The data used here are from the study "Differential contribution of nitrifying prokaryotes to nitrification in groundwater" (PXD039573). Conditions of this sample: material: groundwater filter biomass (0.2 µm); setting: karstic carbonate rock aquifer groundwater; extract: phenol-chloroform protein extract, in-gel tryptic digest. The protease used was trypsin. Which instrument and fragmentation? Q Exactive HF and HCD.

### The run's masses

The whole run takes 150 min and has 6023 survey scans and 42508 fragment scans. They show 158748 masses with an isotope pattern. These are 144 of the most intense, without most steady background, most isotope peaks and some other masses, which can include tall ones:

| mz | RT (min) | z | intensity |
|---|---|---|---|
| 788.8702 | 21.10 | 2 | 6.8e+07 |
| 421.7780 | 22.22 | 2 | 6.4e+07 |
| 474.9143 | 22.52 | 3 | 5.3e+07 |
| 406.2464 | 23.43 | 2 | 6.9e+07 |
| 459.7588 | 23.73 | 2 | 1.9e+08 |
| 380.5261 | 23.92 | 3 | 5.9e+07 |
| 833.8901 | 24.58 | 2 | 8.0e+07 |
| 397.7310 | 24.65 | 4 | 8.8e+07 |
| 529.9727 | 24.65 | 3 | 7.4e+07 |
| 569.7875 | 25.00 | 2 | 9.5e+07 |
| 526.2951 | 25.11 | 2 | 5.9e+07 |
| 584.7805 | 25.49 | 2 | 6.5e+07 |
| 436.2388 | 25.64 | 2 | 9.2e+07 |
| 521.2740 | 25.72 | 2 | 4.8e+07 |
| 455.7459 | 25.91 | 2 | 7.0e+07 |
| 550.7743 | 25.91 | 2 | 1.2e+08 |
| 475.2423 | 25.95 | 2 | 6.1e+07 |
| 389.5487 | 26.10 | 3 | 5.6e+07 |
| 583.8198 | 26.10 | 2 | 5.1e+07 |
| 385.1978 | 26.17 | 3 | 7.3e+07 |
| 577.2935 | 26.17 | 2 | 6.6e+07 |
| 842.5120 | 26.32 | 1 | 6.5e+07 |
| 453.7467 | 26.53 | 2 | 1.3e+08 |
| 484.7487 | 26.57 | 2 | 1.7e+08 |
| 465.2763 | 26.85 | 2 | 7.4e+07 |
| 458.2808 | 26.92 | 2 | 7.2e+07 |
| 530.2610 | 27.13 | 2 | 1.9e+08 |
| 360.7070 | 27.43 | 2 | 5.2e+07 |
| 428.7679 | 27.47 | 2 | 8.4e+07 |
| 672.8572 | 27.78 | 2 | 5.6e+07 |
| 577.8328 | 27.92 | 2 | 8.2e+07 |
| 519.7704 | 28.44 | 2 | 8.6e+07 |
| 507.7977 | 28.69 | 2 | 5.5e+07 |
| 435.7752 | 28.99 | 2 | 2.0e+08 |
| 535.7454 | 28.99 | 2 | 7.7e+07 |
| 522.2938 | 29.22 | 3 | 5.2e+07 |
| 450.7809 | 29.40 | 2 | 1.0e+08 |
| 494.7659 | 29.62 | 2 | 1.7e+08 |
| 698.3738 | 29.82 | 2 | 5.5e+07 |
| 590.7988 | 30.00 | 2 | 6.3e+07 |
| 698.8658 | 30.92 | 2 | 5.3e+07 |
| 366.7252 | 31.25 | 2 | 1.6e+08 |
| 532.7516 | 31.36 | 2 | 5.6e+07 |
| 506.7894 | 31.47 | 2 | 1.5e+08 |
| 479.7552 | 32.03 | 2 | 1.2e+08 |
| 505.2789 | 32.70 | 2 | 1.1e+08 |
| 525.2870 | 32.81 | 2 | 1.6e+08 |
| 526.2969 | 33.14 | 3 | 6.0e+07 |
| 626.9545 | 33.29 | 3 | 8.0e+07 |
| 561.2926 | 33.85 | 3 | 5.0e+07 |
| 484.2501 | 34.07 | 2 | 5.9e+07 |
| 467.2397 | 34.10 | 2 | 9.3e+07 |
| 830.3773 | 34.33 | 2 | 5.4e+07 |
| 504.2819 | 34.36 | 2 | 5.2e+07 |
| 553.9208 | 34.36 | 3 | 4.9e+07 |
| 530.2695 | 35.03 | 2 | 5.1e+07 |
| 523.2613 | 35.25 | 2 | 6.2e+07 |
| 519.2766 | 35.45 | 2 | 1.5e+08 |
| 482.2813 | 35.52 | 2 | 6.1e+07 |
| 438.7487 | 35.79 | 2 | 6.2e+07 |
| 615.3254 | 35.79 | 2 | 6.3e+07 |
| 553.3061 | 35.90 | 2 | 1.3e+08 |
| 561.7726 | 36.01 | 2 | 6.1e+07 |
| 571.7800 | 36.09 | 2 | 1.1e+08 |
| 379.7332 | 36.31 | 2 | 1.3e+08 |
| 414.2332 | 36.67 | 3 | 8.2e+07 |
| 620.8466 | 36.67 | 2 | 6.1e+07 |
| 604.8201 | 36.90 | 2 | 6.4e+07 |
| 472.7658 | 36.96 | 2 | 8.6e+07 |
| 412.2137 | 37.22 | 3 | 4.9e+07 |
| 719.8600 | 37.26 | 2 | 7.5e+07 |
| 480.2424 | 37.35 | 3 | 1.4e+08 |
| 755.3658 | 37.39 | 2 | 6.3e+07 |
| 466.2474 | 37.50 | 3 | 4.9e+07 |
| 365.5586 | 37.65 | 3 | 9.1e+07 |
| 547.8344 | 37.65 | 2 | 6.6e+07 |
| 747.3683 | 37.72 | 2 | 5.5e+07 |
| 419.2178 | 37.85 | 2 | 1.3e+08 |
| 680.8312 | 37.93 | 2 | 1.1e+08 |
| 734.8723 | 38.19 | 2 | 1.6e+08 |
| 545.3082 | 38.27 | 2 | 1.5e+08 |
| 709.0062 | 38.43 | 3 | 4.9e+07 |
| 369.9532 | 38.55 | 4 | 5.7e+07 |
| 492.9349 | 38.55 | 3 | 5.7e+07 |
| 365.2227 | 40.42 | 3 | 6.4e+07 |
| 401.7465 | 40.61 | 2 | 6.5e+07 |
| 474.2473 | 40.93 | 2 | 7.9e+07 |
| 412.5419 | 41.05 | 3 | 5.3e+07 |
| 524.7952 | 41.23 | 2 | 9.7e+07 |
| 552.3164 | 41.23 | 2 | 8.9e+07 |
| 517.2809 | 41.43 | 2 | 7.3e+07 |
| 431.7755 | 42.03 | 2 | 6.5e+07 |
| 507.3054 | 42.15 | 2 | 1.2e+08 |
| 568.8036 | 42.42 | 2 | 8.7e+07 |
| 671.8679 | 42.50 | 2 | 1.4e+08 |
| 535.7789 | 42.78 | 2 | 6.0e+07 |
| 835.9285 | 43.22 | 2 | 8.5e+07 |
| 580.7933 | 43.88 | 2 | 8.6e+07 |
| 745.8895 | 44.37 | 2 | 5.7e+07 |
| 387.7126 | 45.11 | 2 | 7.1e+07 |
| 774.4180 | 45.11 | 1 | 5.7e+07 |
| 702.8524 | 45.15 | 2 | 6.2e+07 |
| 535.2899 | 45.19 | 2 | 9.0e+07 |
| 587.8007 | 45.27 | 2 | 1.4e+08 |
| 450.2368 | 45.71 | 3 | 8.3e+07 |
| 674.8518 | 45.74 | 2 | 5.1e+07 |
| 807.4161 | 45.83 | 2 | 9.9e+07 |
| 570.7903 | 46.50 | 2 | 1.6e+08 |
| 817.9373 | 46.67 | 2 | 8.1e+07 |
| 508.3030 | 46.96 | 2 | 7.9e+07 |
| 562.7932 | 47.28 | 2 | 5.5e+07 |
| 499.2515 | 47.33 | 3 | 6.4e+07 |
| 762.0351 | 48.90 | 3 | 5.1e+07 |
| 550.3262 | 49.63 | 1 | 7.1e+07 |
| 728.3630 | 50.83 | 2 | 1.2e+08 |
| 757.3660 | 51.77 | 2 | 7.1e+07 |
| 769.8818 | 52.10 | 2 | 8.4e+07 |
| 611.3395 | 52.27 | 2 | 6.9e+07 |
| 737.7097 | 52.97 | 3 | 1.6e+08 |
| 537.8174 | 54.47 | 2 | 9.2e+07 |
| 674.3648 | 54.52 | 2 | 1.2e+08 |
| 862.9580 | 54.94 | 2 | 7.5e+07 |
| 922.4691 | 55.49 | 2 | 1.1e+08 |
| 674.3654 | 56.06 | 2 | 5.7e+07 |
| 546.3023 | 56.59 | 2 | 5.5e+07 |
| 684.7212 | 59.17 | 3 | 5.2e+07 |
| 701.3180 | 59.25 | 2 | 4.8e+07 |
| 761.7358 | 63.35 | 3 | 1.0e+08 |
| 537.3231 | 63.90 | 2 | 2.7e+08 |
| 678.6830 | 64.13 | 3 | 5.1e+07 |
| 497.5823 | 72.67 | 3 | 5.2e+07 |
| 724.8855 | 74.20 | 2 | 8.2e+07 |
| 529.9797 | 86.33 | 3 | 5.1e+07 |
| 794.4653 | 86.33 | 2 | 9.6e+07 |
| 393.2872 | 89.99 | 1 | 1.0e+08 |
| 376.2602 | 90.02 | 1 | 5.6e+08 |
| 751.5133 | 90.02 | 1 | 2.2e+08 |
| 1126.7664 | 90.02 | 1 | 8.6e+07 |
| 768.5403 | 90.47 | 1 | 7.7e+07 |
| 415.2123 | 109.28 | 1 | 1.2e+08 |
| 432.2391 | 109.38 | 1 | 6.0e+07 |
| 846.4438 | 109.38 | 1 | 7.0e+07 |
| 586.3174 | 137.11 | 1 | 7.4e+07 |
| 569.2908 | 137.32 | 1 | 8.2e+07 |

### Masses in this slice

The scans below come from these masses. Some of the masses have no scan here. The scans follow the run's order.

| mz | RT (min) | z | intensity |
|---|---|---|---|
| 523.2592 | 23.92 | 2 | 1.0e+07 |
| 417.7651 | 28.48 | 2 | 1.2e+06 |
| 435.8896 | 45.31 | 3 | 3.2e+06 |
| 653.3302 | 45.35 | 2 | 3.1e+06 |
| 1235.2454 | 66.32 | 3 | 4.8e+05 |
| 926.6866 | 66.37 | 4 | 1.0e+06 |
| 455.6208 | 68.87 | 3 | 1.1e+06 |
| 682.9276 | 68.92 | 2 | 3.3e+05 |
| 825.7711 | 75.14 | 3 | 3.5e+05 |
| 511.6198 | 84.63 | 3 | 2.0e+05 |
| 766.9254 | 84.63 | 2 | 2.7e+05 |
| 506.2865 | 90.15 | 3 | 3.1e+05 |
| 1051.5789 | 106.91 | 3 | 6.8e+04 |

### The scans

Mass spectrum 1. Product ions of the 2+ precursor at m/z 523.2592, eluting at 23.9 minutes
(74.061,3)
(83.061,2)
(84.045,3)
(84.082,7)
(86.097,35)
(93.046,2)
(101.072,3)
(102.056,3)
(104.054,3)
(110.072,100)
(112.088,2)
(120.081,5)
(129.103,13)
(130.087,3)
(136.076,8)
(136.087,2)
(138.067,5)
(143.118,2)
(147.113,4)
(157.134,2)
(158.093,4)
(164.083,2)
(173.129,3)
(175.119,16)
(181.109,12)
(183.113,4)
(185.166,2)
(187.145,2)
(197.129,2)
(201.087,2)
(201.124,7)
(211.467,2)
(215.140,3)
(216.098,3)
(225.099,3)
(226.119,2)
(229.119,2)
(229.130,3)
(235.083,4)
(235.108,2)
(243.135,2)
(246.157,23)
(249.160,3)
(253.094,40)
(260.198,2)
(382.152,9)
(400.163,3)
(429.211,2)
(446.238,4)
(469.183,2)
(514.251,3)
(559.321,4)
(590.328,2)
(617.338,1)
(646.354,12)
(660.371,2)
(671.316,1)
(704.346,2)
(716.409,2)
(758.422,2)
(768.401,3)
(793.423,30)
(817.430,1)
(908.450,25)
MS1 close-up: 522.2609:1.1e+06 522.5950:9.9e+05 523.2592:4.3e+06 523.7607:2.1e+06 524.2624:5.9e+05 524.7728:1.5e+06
Explained peaks:
imm H: 110.07
b2: 253.09
imm L/I: 86.10
y7: 793.42
y8: 908.45
y2: 246.16
y1: 175.12
y6: 646.35
b3-H2O: 382.15
int(SL): 201.12
imm F: 120.08
y1-NH3: 158.09
y4: 446.24
b2-H2O: 235.08
int(SL-H2O): 183.11
y5: 559.32
imm E: 102.06
imm E-H2O: 84.05
int(SL-CO): 173.13
b3: 400.16
y2-NH3: 229.13
p-H2O++: 514.25
a2: 225.10
imm R-NH3: 112.09
y4-NH3: 429.21
b4-H2O: 469.18
int(FS): 235.11
int(AE): 201.09
b6: 671.32
Interpretation: HDFSLAEAR
Confidence in the match: 0.99

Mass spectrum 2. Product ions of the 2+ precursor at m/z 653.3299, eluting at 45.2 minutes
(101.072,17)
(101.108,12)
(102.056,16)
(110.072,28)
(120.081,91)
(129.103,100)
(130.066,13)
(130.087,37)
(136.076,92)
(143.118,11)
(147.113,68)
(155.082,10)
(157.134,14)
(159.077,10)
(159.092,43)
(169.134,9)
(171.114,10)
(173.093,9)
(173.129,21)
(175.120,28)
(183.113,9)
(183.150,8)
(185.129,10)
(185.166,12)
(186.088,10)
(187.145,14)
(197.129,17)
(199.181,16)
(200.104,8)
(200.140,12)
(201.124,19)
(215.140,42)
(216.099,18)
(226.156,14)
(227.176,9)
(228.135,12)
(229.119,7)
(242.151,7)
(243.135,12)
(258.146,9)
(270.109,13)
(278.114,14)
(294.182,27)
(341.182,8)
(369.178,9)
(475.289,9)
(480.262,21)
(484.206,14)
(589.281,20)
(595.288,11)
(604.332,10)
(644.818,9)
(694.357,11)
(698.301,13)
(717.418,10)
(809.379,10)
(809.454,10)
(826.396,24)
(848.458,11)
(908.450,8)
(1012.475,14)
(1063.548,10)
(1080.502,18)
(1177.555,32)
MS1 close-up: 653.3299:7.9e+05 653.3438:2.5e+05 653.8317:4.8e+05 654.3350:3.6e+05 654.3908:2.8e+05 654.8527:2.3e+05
Explained peaks:
y1-H2O: 129.10
imm F: 120.08
y1: 147.11
imm W: 159.09
y1-NH3: 130.09
y10: 1177.56
y2: 294.18
b8: 826.40
y3: 480.26
y10++: 589.28
y9: 1080.50
b2: 226.16
b9: 1012.48
int(PGDVD): 484.21
int(PGD): 270.11
a1: 101.11
y5: 694.36
y4: 595.29
y6: 809.38
int(PGDV): 369.18
p-NH3++: 644.82
y7: 908.45
Interpretation: KPGDVDVDWFK
Confidence in the match: 0.75

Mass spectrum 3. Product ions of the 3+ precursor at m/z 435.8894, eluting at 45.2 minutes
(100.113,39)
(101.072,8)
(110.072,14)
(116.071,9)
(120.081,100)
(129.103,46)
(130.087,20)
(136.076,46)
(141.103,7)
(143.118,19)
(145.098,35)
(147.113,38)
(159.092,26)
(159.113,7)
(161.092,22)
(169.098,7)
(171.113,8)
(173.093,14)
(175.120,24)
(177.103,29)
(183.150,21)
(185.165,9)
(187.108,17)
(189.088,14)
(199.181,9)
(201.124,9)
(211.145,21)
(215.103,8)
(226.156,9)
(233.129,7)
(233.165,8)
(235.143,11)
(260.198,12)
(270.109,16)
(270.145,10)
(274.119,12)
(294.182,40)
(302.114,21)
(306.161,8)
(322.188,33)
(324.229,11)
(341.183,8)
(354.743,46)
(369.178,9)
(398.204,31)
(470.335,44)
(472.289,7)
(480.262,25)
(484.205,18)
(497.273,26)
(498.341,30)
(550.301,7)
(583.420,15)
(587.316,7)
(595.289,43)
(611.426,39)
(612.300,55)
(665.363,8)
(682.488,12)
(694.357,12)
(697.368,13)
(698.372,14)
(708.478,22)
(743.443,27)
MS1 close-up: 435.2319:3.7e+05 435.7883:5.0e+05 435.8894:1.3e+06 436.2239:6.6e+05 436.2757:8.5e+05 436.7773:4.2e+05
Explained peaks:
imm F: 120.08
b6: 612.30
y1-H2O: 129.10
y4: 595.29
y2: 294.18
y1: 147.11
b4: 398.20
b5: 497.27
imm W: 159.09
y3: 480.26
y1-NH3: 130.09
int(PGDVD): 484.21
int(PGD): 270.11
y5: 694.36
int(PGDV): 369.18
b2: 226.16
Interpretation: KPGDVDVDWFK
Confidence in the match: 0.75

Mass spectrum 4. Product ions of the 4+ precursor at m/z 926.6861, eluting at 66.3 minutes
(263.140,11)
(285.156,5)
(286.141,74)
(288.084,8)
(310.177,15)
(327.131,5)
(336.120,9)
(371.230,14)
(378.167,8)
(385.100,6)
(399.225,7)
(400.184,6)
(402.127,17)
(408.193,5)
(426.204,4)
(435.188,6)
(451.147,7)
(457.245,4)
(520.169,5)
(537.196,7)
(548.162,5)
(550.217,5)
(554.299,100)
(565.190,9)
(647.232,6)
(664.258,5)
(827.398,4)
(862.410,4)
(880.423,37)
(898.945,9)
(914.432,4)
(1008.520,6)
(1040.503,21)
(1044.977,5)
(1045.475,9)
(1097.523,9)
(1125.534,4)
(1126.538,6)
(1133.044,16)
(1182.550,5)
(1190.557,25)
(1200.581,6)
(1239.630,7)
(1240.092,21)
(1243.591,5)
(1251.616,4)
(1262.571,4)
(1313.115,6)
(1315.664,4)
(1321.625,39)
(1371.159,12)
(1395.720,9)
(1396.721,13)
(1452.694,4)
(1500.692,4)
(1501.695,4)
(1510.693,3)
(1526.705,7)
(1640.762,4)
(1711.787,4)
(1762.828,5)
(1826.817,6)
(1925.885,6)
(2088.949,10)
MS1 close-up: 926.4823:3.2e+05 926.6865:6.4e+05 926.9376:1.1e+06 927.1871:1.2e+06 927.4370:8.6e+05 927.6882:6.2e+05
Explained peaks:
y4: 554.30
b3: 286.14
y22++: 1321.63
y7: 880.42
y20++: 1190.56
y21++: 1240.09
y17++: 1040.50
int(NDGD): 402.13
y19++: 1133.04
y2: 310.18
a4: 371.23
y23++: 1371.16
int(YV): 263.14
int(GDY): 336.12
y18++: 1097.52
y14++: 898.95
int(DGD): 288.08
int(DYV): 378.17
b4: 399.23
int(DGDY): 451.15
y12-NH3: 1526.71
int(GDYV): 435.19
int(GIND): 400.18
y8: 1008.52
y22-NH3++: 1313.12
int(PND): 327.13
int(PFY): 408.19
int(GIN): 285.16
int(YVY): 426.20
y24++: 1452.69
y10: 1251.62
y7-H2O: 862.41
y25-NH3++: 1501.70
y3: 457.25
Interpretation: DLGINDGDYVYVDANPADRPYEGWKPNDPFYK
Confidence in the match: 0.99

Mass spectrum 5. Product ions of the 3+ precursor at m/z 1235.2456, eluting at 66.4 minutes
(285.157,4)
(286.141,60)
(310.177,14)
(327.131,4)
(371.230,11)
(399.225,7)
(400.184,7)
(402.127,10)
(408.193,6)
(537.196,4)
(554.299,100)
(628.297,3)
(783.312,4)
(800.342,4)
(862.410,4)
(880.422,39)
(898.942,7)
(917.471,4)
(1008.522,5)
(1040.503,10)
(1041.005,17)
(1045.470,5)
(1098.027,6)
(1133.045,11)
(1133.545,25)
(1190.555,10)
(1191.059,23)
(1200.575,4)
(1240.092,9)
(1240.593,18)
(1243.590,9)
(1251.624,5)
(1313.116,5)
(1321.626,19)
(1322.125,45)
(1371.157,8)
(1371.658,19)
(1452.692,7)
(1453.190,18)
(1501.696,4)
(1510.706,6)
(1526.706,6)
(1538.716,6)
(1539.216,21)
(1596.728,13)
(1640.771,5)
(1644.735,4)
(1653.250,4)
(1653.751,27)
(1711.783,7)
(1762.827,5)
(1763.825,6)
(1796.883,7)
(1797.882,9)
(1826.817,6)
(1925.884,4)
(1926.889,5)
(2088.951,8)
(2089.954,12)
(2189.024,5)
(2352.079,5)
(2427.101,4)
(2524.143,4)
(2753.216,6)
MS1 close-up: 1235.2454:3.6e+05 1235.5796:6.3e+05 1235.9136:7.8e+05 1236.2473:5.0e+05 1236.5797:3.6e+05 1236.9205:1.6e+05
Same neutral mass as scan 4, in a different charge state and at about the same time. The peaks in common include that scan's y14++, y17++, y19++, y20++, y21++, y22++, y23++ and y24++.
Explained peaks:
y4: 554.30
b3: 286.14
y22++ iso1: 1322.13
y7: 880.42
y19++ iso1: 1133.55
y20++ iso1: 1191.06
y22++: 1321.63
y23++ iso1: 1371.66
y24++ iso1: 1453.19
y21++ iso1: 1240.59
y17++ iso1: 1041.01
y2: 310.18
y19++: 1133.05
a4: 371.23
y20++: 1190.56
y17++: 1040.50
int(NDGD): 402.13
y21++: 1240.09
y14 iso1: 1797.88
y23++: 1371.16
b4: 399.23
y14++: 898.94
y24++: 1452.69
y14: 1796.88
int(GIND): 400.18
int(PFY): 408.19
y12-NH3: 1526.71
y26++: 1538.72
y10: 1251.62
y22-NH3++: 1313.12
y8: 1008.52
y13: 1640.77
y28++: 1653.25
b8-NH3: 783.31
y7-H2O: 862.41
b8: 800.34
int(GIN): 285.16
y28-NH3++: 1644.74
y25-NH3++: 1501.70
int(PND): 327.13
b6: 628.30
Interpretation: DLGINDGDYVYVDANPADRPYEGWKPNDPFYK
Confidence in the match: 0.99

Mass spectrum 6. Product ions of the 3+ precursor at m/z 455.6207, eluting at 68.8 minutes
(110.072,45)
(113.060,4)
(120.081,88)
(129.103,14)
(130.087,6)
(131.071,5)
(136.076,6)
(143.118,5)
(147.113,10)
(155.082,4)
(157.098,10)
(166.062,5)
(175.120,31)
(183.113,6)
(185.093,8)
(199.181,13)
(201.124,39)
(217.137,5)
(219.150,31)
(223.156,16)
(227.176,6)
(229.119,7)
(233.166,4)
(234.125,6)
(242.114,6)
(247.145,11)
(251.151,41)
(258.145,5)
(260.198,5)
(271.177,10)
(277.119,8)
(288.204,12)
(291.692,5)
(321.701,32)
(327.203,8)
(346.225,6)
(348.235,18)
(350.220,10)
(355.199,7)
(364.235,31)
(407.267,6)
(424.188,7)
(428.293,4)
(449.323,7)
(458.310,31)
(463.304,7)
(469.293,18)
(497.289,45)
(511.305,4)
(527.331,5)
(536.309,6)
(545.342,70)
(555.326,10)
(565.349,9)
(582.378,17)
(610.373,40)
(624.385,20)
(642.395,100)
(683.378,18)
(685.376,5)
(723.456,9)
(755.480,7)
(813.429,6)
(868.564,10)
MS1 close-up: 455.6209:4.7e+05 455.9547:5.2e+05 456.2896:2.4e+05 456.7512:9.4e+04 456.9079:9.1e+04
Explained peaks:
y6: 642.40
imm F: 120.08
y5: 545.34
imm H: 110.07
b4: 497.29
int(LH): 251.15
b5: 610.37
y6++: 321.70
int(LHL): 364.24
y4: 458.31
a2: 219.15
y1: 175.12
y6-H2O: 624.39
a4: 469.29
a5: 582.38
int(LH-CO): 223.16
int(LI-CO): 199.18
y2: 288.20
b2: 247.15
y8: 868.56
y2-NH3: 271.18
int(PS-CO): 157.10
int(VLH): 350.22
b6: 723.46
int(PS): 185.09
int(VLHL): 463.30
int(IPSG): 355.20
y7: 755.48
int(PSG): 242.11
int(LI): 227.18
int(SGI): 258.15
y5-H2O: 527.33
Interpretation: FVLHLIPSGILR
Confidence in the match: 0.99

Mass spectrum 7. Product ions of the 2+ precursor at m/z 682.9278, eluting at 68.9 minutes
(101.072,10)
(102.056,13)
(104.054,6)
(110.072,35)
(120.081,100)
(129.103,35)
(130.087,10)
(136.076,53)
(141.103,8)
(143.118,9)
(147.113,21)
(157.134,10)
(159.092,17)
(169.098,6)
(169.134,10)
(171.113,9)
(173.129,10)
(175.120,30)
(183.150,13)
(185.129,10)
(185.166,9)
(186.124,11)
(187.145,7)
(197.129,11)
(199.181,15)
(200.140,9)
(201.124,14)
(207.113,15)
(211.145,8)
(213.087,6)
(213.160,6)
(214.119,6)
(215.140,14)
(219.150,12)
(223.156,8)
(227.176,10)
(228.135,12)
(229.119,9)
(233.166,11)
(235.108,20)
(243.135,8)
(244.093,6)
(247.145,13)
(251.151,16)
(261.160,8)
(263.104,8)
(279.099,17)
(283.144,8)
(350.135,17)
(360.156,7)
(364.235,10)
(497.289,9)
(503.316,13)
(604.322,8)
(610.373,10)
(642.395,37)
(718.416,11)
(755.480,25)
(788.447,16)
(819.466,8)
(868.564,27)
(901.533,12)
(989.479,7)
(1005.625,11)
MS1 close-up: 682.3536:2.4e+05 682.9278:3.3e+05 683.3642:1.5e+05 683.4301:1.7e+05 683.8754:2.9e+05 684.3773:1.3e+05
Same neutral mass as scan 6, at another charge and at about the same time. Recurring here: that scan's b2, b4, b5, y1, y6, y7 and y8.
Explained peaks:
imm F: 120.08
y6: 642.40
imm H: 110.07
y1: 175.12
y8: 868.56
y7: 755.48
y9++: 503.32
b2: 247.15
a2: 219.15
y9: 1005.63
int(LHL): 364.24
b5: 610.37
b4: 497.29
Interpretation: FVLHLIPSGILR
Confidence in the match: 0.99

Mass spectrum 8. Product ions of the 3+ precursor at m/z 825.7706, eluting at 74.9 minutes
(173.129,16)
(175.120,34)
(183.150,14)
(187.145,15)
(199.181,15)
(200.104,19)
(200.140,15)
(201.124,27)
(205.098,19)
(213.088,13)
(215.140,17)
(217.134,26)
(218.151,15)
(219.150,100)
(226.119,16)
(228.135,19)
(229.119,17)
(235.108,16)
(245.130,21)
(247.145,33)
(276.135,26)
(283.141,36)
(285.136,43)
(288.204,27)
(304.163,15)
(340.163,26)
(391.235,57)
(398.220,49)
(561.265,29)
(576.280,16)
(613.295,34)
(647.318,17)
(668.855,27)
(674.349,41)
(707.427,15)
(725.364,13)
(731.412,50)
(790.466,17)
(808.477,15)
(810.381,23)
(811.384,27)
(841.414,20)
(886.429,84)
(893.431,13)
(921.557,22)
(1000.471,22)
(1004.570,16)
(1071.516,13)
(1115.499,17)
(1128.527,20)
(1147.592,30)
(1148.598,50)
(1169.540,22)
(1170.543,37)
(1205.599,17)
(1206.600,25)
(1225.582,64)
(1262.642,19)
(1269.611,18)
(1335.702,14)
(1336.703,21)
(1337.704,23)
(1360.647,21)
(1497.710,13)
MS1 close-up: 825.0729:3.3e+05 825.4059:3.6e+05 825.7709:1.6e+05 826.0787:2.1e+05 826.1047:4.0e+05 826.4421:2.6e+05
Explained peaks:
y8: 886.43
y12: 1225.58
b3: 398.22
b2: 285.14
y6: 674.35
int(ANP): 283.14
y1: 175.12
y12++: 613.30
y5: 561.27
int(PGAN): 340.16
y9: 1000.47
b8: 921.56
y11: 1128.53
b7-H2O: 790.47
int(PGA): 226.12
y2: 304.16
b7: 808.48
b6: 707.43
y10: 1071.52
Interpretation: FHLPIVTLIDTPGANPDIGAEER
Confidence in the match: 0.99

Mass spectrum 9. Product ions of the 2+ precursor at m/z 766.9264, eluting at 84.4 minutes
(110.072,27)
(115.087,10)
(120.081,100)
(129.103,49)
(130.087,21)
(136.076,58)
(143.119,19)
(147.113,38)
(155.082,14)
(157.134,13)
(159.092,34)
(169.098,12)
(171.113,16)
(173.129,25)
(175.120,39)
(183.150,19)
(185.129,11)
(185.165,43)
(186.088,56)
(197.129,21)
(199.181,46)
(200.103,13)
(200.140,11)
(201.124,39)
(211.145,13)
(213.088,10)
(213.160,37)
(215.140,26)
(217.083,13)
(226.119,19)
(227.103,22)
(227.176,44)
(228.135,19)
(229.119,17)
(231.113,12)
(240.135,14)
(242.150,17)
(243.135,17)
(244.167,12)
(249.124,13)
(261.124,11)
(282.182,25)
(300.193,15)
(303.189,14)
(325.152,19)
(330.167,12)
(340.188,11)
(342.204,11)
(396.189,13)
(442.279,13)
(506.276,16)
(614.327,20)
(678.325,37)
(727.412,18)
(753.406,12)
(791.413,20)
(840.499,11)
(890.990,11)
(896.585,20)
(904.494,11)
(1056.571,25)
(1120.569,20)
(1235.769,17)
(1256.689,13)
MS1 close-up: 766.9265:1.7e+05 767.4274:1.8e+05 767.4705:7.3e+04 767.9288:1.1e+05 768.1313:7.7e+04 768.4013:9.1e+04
Explained peaks:
a2: 185.17
y1: 175.12
b2: 213.16
y6: 678.33
y10-CH4SO: 1056.57
b3-H2O: 282.18
y10: 1120.57
y7: 791.41
y6-CH4SO: 614.33
y7-CH4SO: 727.41
y4: 506.28
b3: 300.19
y4-CH4SO: 442.28
y12-CH4SO: 1256.69
y8-CH4SO: 840.50
y8: 904.49
Interpretation: VLSISELLGDAIM[Oxidation]R
Confidence in the match: 0.99

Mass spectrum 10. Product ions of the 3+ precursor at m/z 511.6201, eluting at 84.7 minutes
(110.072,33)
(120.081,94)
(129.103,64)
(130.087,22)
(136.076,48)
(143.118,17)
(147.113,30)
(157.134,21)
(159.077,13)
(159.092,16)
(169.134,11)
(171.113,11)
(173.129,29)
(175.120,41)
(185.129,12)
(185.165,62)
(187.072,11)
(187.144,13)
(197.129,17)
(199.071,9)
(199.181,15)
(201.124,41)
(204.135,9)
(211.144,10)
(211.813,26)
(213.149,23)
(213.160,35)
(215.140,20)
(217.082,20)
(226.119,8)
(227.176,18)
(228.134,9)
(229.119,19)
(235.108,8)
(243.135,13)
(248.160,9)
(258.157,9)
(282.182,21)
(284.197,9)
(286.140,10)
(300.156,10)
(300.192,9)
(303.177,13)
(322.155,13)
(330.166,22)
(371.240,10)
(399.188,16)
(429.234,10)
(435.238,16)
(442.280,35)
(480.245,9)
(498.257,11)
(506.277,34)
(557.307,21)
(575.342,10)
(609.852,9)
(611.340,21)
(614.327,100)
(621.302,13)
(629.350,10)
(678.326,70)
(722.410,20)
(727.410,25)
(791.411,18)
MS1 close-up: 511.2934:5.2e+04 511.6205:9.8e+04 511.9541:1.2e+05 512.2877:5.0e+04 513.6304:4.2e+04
Same neutral mass as scan 9, in a different charge state and at about the same time. Recurring here: scan 9's b2, b3, y1, y4, y6 and y7.
Explained peaks:
y6-CH4SO: 614.33
y6: 678.33
a2: 185.17
y1: 175.12
y4-CH4SO: 442.28
b2: 213.16
y4: 506.28
y7-CH4SO: 727.41
int(ISE): 330.17
b6-H2O: 611.34
b3-H2O: 282.18
y5-CH4SO: 557.31
y7: 791.41
y3: 435.24
y2: 322.16
y5: 621.30
int(LGD): 286.14
b6: 629.35
int(DAI): 300.16
y3-CH4SO: 371.24
b3: 300.19
int(LLG): 284.20
y2-CH4SO: 258.16
Interpretation: VLSISELLGDAIM[Oxidation]R
Confidence in the match: 0.99

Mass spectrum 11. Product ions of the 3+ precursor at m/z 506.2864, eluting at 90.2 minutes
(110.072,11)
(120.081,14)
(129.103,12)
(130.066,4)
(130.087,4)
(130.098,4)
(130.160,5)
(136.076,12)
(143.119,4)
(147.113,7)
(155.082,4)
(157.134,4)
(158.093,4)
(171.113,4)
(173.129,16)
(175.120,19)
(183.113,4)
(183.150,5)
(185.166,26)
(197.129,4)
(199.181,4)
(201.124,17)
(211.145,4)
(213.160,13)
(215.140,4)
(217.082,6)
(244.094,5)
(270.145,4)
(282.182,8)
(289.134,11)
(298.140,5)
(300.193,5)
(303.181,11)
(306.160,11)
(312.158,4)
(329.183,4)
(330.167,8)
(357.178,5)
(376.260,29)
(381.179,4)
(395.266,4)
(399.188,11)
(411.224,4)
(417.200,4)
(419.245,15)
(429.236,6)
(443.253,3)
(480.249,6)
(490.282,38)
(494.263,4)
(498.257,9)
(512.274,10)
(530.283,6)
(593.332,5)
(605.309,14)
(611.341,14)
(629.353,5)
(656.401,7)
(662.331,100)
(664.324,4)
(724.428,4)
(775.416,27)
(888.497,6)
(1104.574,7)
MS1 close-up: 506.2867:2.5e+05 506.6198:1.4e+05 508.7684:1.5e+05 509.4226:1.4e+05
Relative to scan 9, the neutral mass is about 16.00 Da lighter. Shared peaks include that scan's b2, b3 and y1. Moved by the same mass: that scan's y4 to 490.28, y6 to 662.33, y7 to 775.42, y8 to 888.50, y10 to 1104.57.
Explained peaks:
y6: 662.33
y4: 490.28
y7: 775.42
a2: 185.17
y1: 175.12
int(LS): 201.12
int(LS-CO): 173.13
y3: 419.25
y5: 605.31
b6-H2O: 611.34
b2: 213.16
y2-NH3: 289.13
y2: 306.16
b3-H2O: 282.18
int(ISE): 330.17
y10: 1104.57
y8: 888.50
int(SE): 217.08
b6: 629.35
b3: 300.19
int(GDA): 244.09
int(LGDA): 357.18
int(SISE): 417.20
y1-NH3: 158.09
int(LS-H2O): 183.11
b7-H2O: 724.43
int(ISE-H2O): 312.16
b4-H2O: 395.27
int(LG): 171.11
int(LG-CO): 143.12
int(ISEL): 443.25
Interpretation: VLSISELLGDAIMR
Confidence in the match: 0.99

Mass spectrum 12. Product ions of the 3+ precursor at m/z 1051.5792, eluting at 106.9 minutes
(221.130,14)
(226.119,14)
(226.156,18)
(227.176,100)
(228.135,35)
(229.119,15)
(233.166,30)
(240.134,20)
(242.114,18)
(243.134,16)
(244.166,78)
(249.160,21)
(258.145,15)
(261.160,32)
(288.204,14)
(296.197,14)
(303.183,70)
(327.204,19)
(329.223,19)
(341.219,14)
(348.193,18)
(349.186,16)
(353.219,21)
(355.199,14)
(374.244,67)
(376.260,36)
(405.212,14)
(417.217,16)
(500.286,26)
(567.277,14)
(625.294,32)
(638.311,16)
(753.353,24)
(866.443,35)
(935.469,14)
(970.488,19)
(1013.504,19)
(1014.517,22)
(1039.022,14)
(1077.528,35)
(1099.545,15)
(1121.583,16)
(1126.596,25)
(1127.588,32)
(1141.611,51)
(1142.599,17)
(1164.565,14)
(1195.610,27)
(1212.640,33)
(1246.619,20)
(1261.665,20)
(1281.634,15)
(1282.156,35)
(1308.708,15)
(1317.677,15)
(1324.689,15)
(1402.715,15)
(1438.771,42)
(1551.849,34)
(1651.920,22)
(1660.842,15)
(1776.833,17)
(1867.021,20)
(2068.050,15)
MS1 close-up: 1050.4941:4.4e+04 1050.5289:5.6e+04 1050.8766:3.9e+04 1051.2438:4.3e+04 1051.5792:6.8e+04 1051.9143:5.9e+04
Explained peaks:
b2: 227.18
y2: 244.17
b3: 374.24
y12: 1438.77
y7: 866.44
y13: 1551.85
y22++: 1212.64
y5: 625.29
y9: 1126.60
y6: 753.35
int(LSG-H2O): 240.13
y8: 1013.50
int(SGP): 242.11
y2-H2O: 226.16
int(FLS): 348.19
y25-NH3++: 1324.69
int(LSG): 258.15
int(LSGP): 355.20
int(FLSG): 405.21
Interpretation: IIFLSGPISDATANTVIAQLLFLQHEDPK with an M+1 precursor
Confidence in the match: 0.85

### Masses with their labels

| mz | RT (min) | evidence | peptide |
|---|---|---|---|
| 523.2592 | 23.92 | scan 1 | HDFSLAEAR |
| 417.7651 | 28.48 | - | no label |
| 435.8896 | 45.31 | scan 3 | KPGDVDVDWFK (uncertain) |
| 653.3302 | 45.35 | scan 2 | KPGDVDVDWFK (uncertain) |
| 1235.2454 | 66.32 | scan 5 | DLGINDGDYVYVDANPADRPYEGWKPNDPFYK |
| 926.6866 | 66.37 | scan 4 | DLGINDGDYVYVDANPADRPYEGWKPNDPFYK |
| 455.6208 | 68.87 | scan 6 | FVLHLIPSGILR |
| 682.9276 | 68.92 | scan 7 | FVLHLIPSGILR |
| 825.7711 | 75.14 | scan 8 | FHLPIVTLIDTPGANPDIGAEER |
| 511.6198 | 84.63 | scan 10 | VLSISELLGDAIM[Oxidation]R |
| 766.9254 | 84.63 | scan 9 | VLSISELLGDAIM[Oxidation]R |
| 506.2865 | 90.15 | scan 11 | VLSISELLGDAIMR |
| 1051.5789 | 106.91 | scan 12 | IIFLSGPISDATANTVIAQLLFLQHEDPK with an M+1 precursor |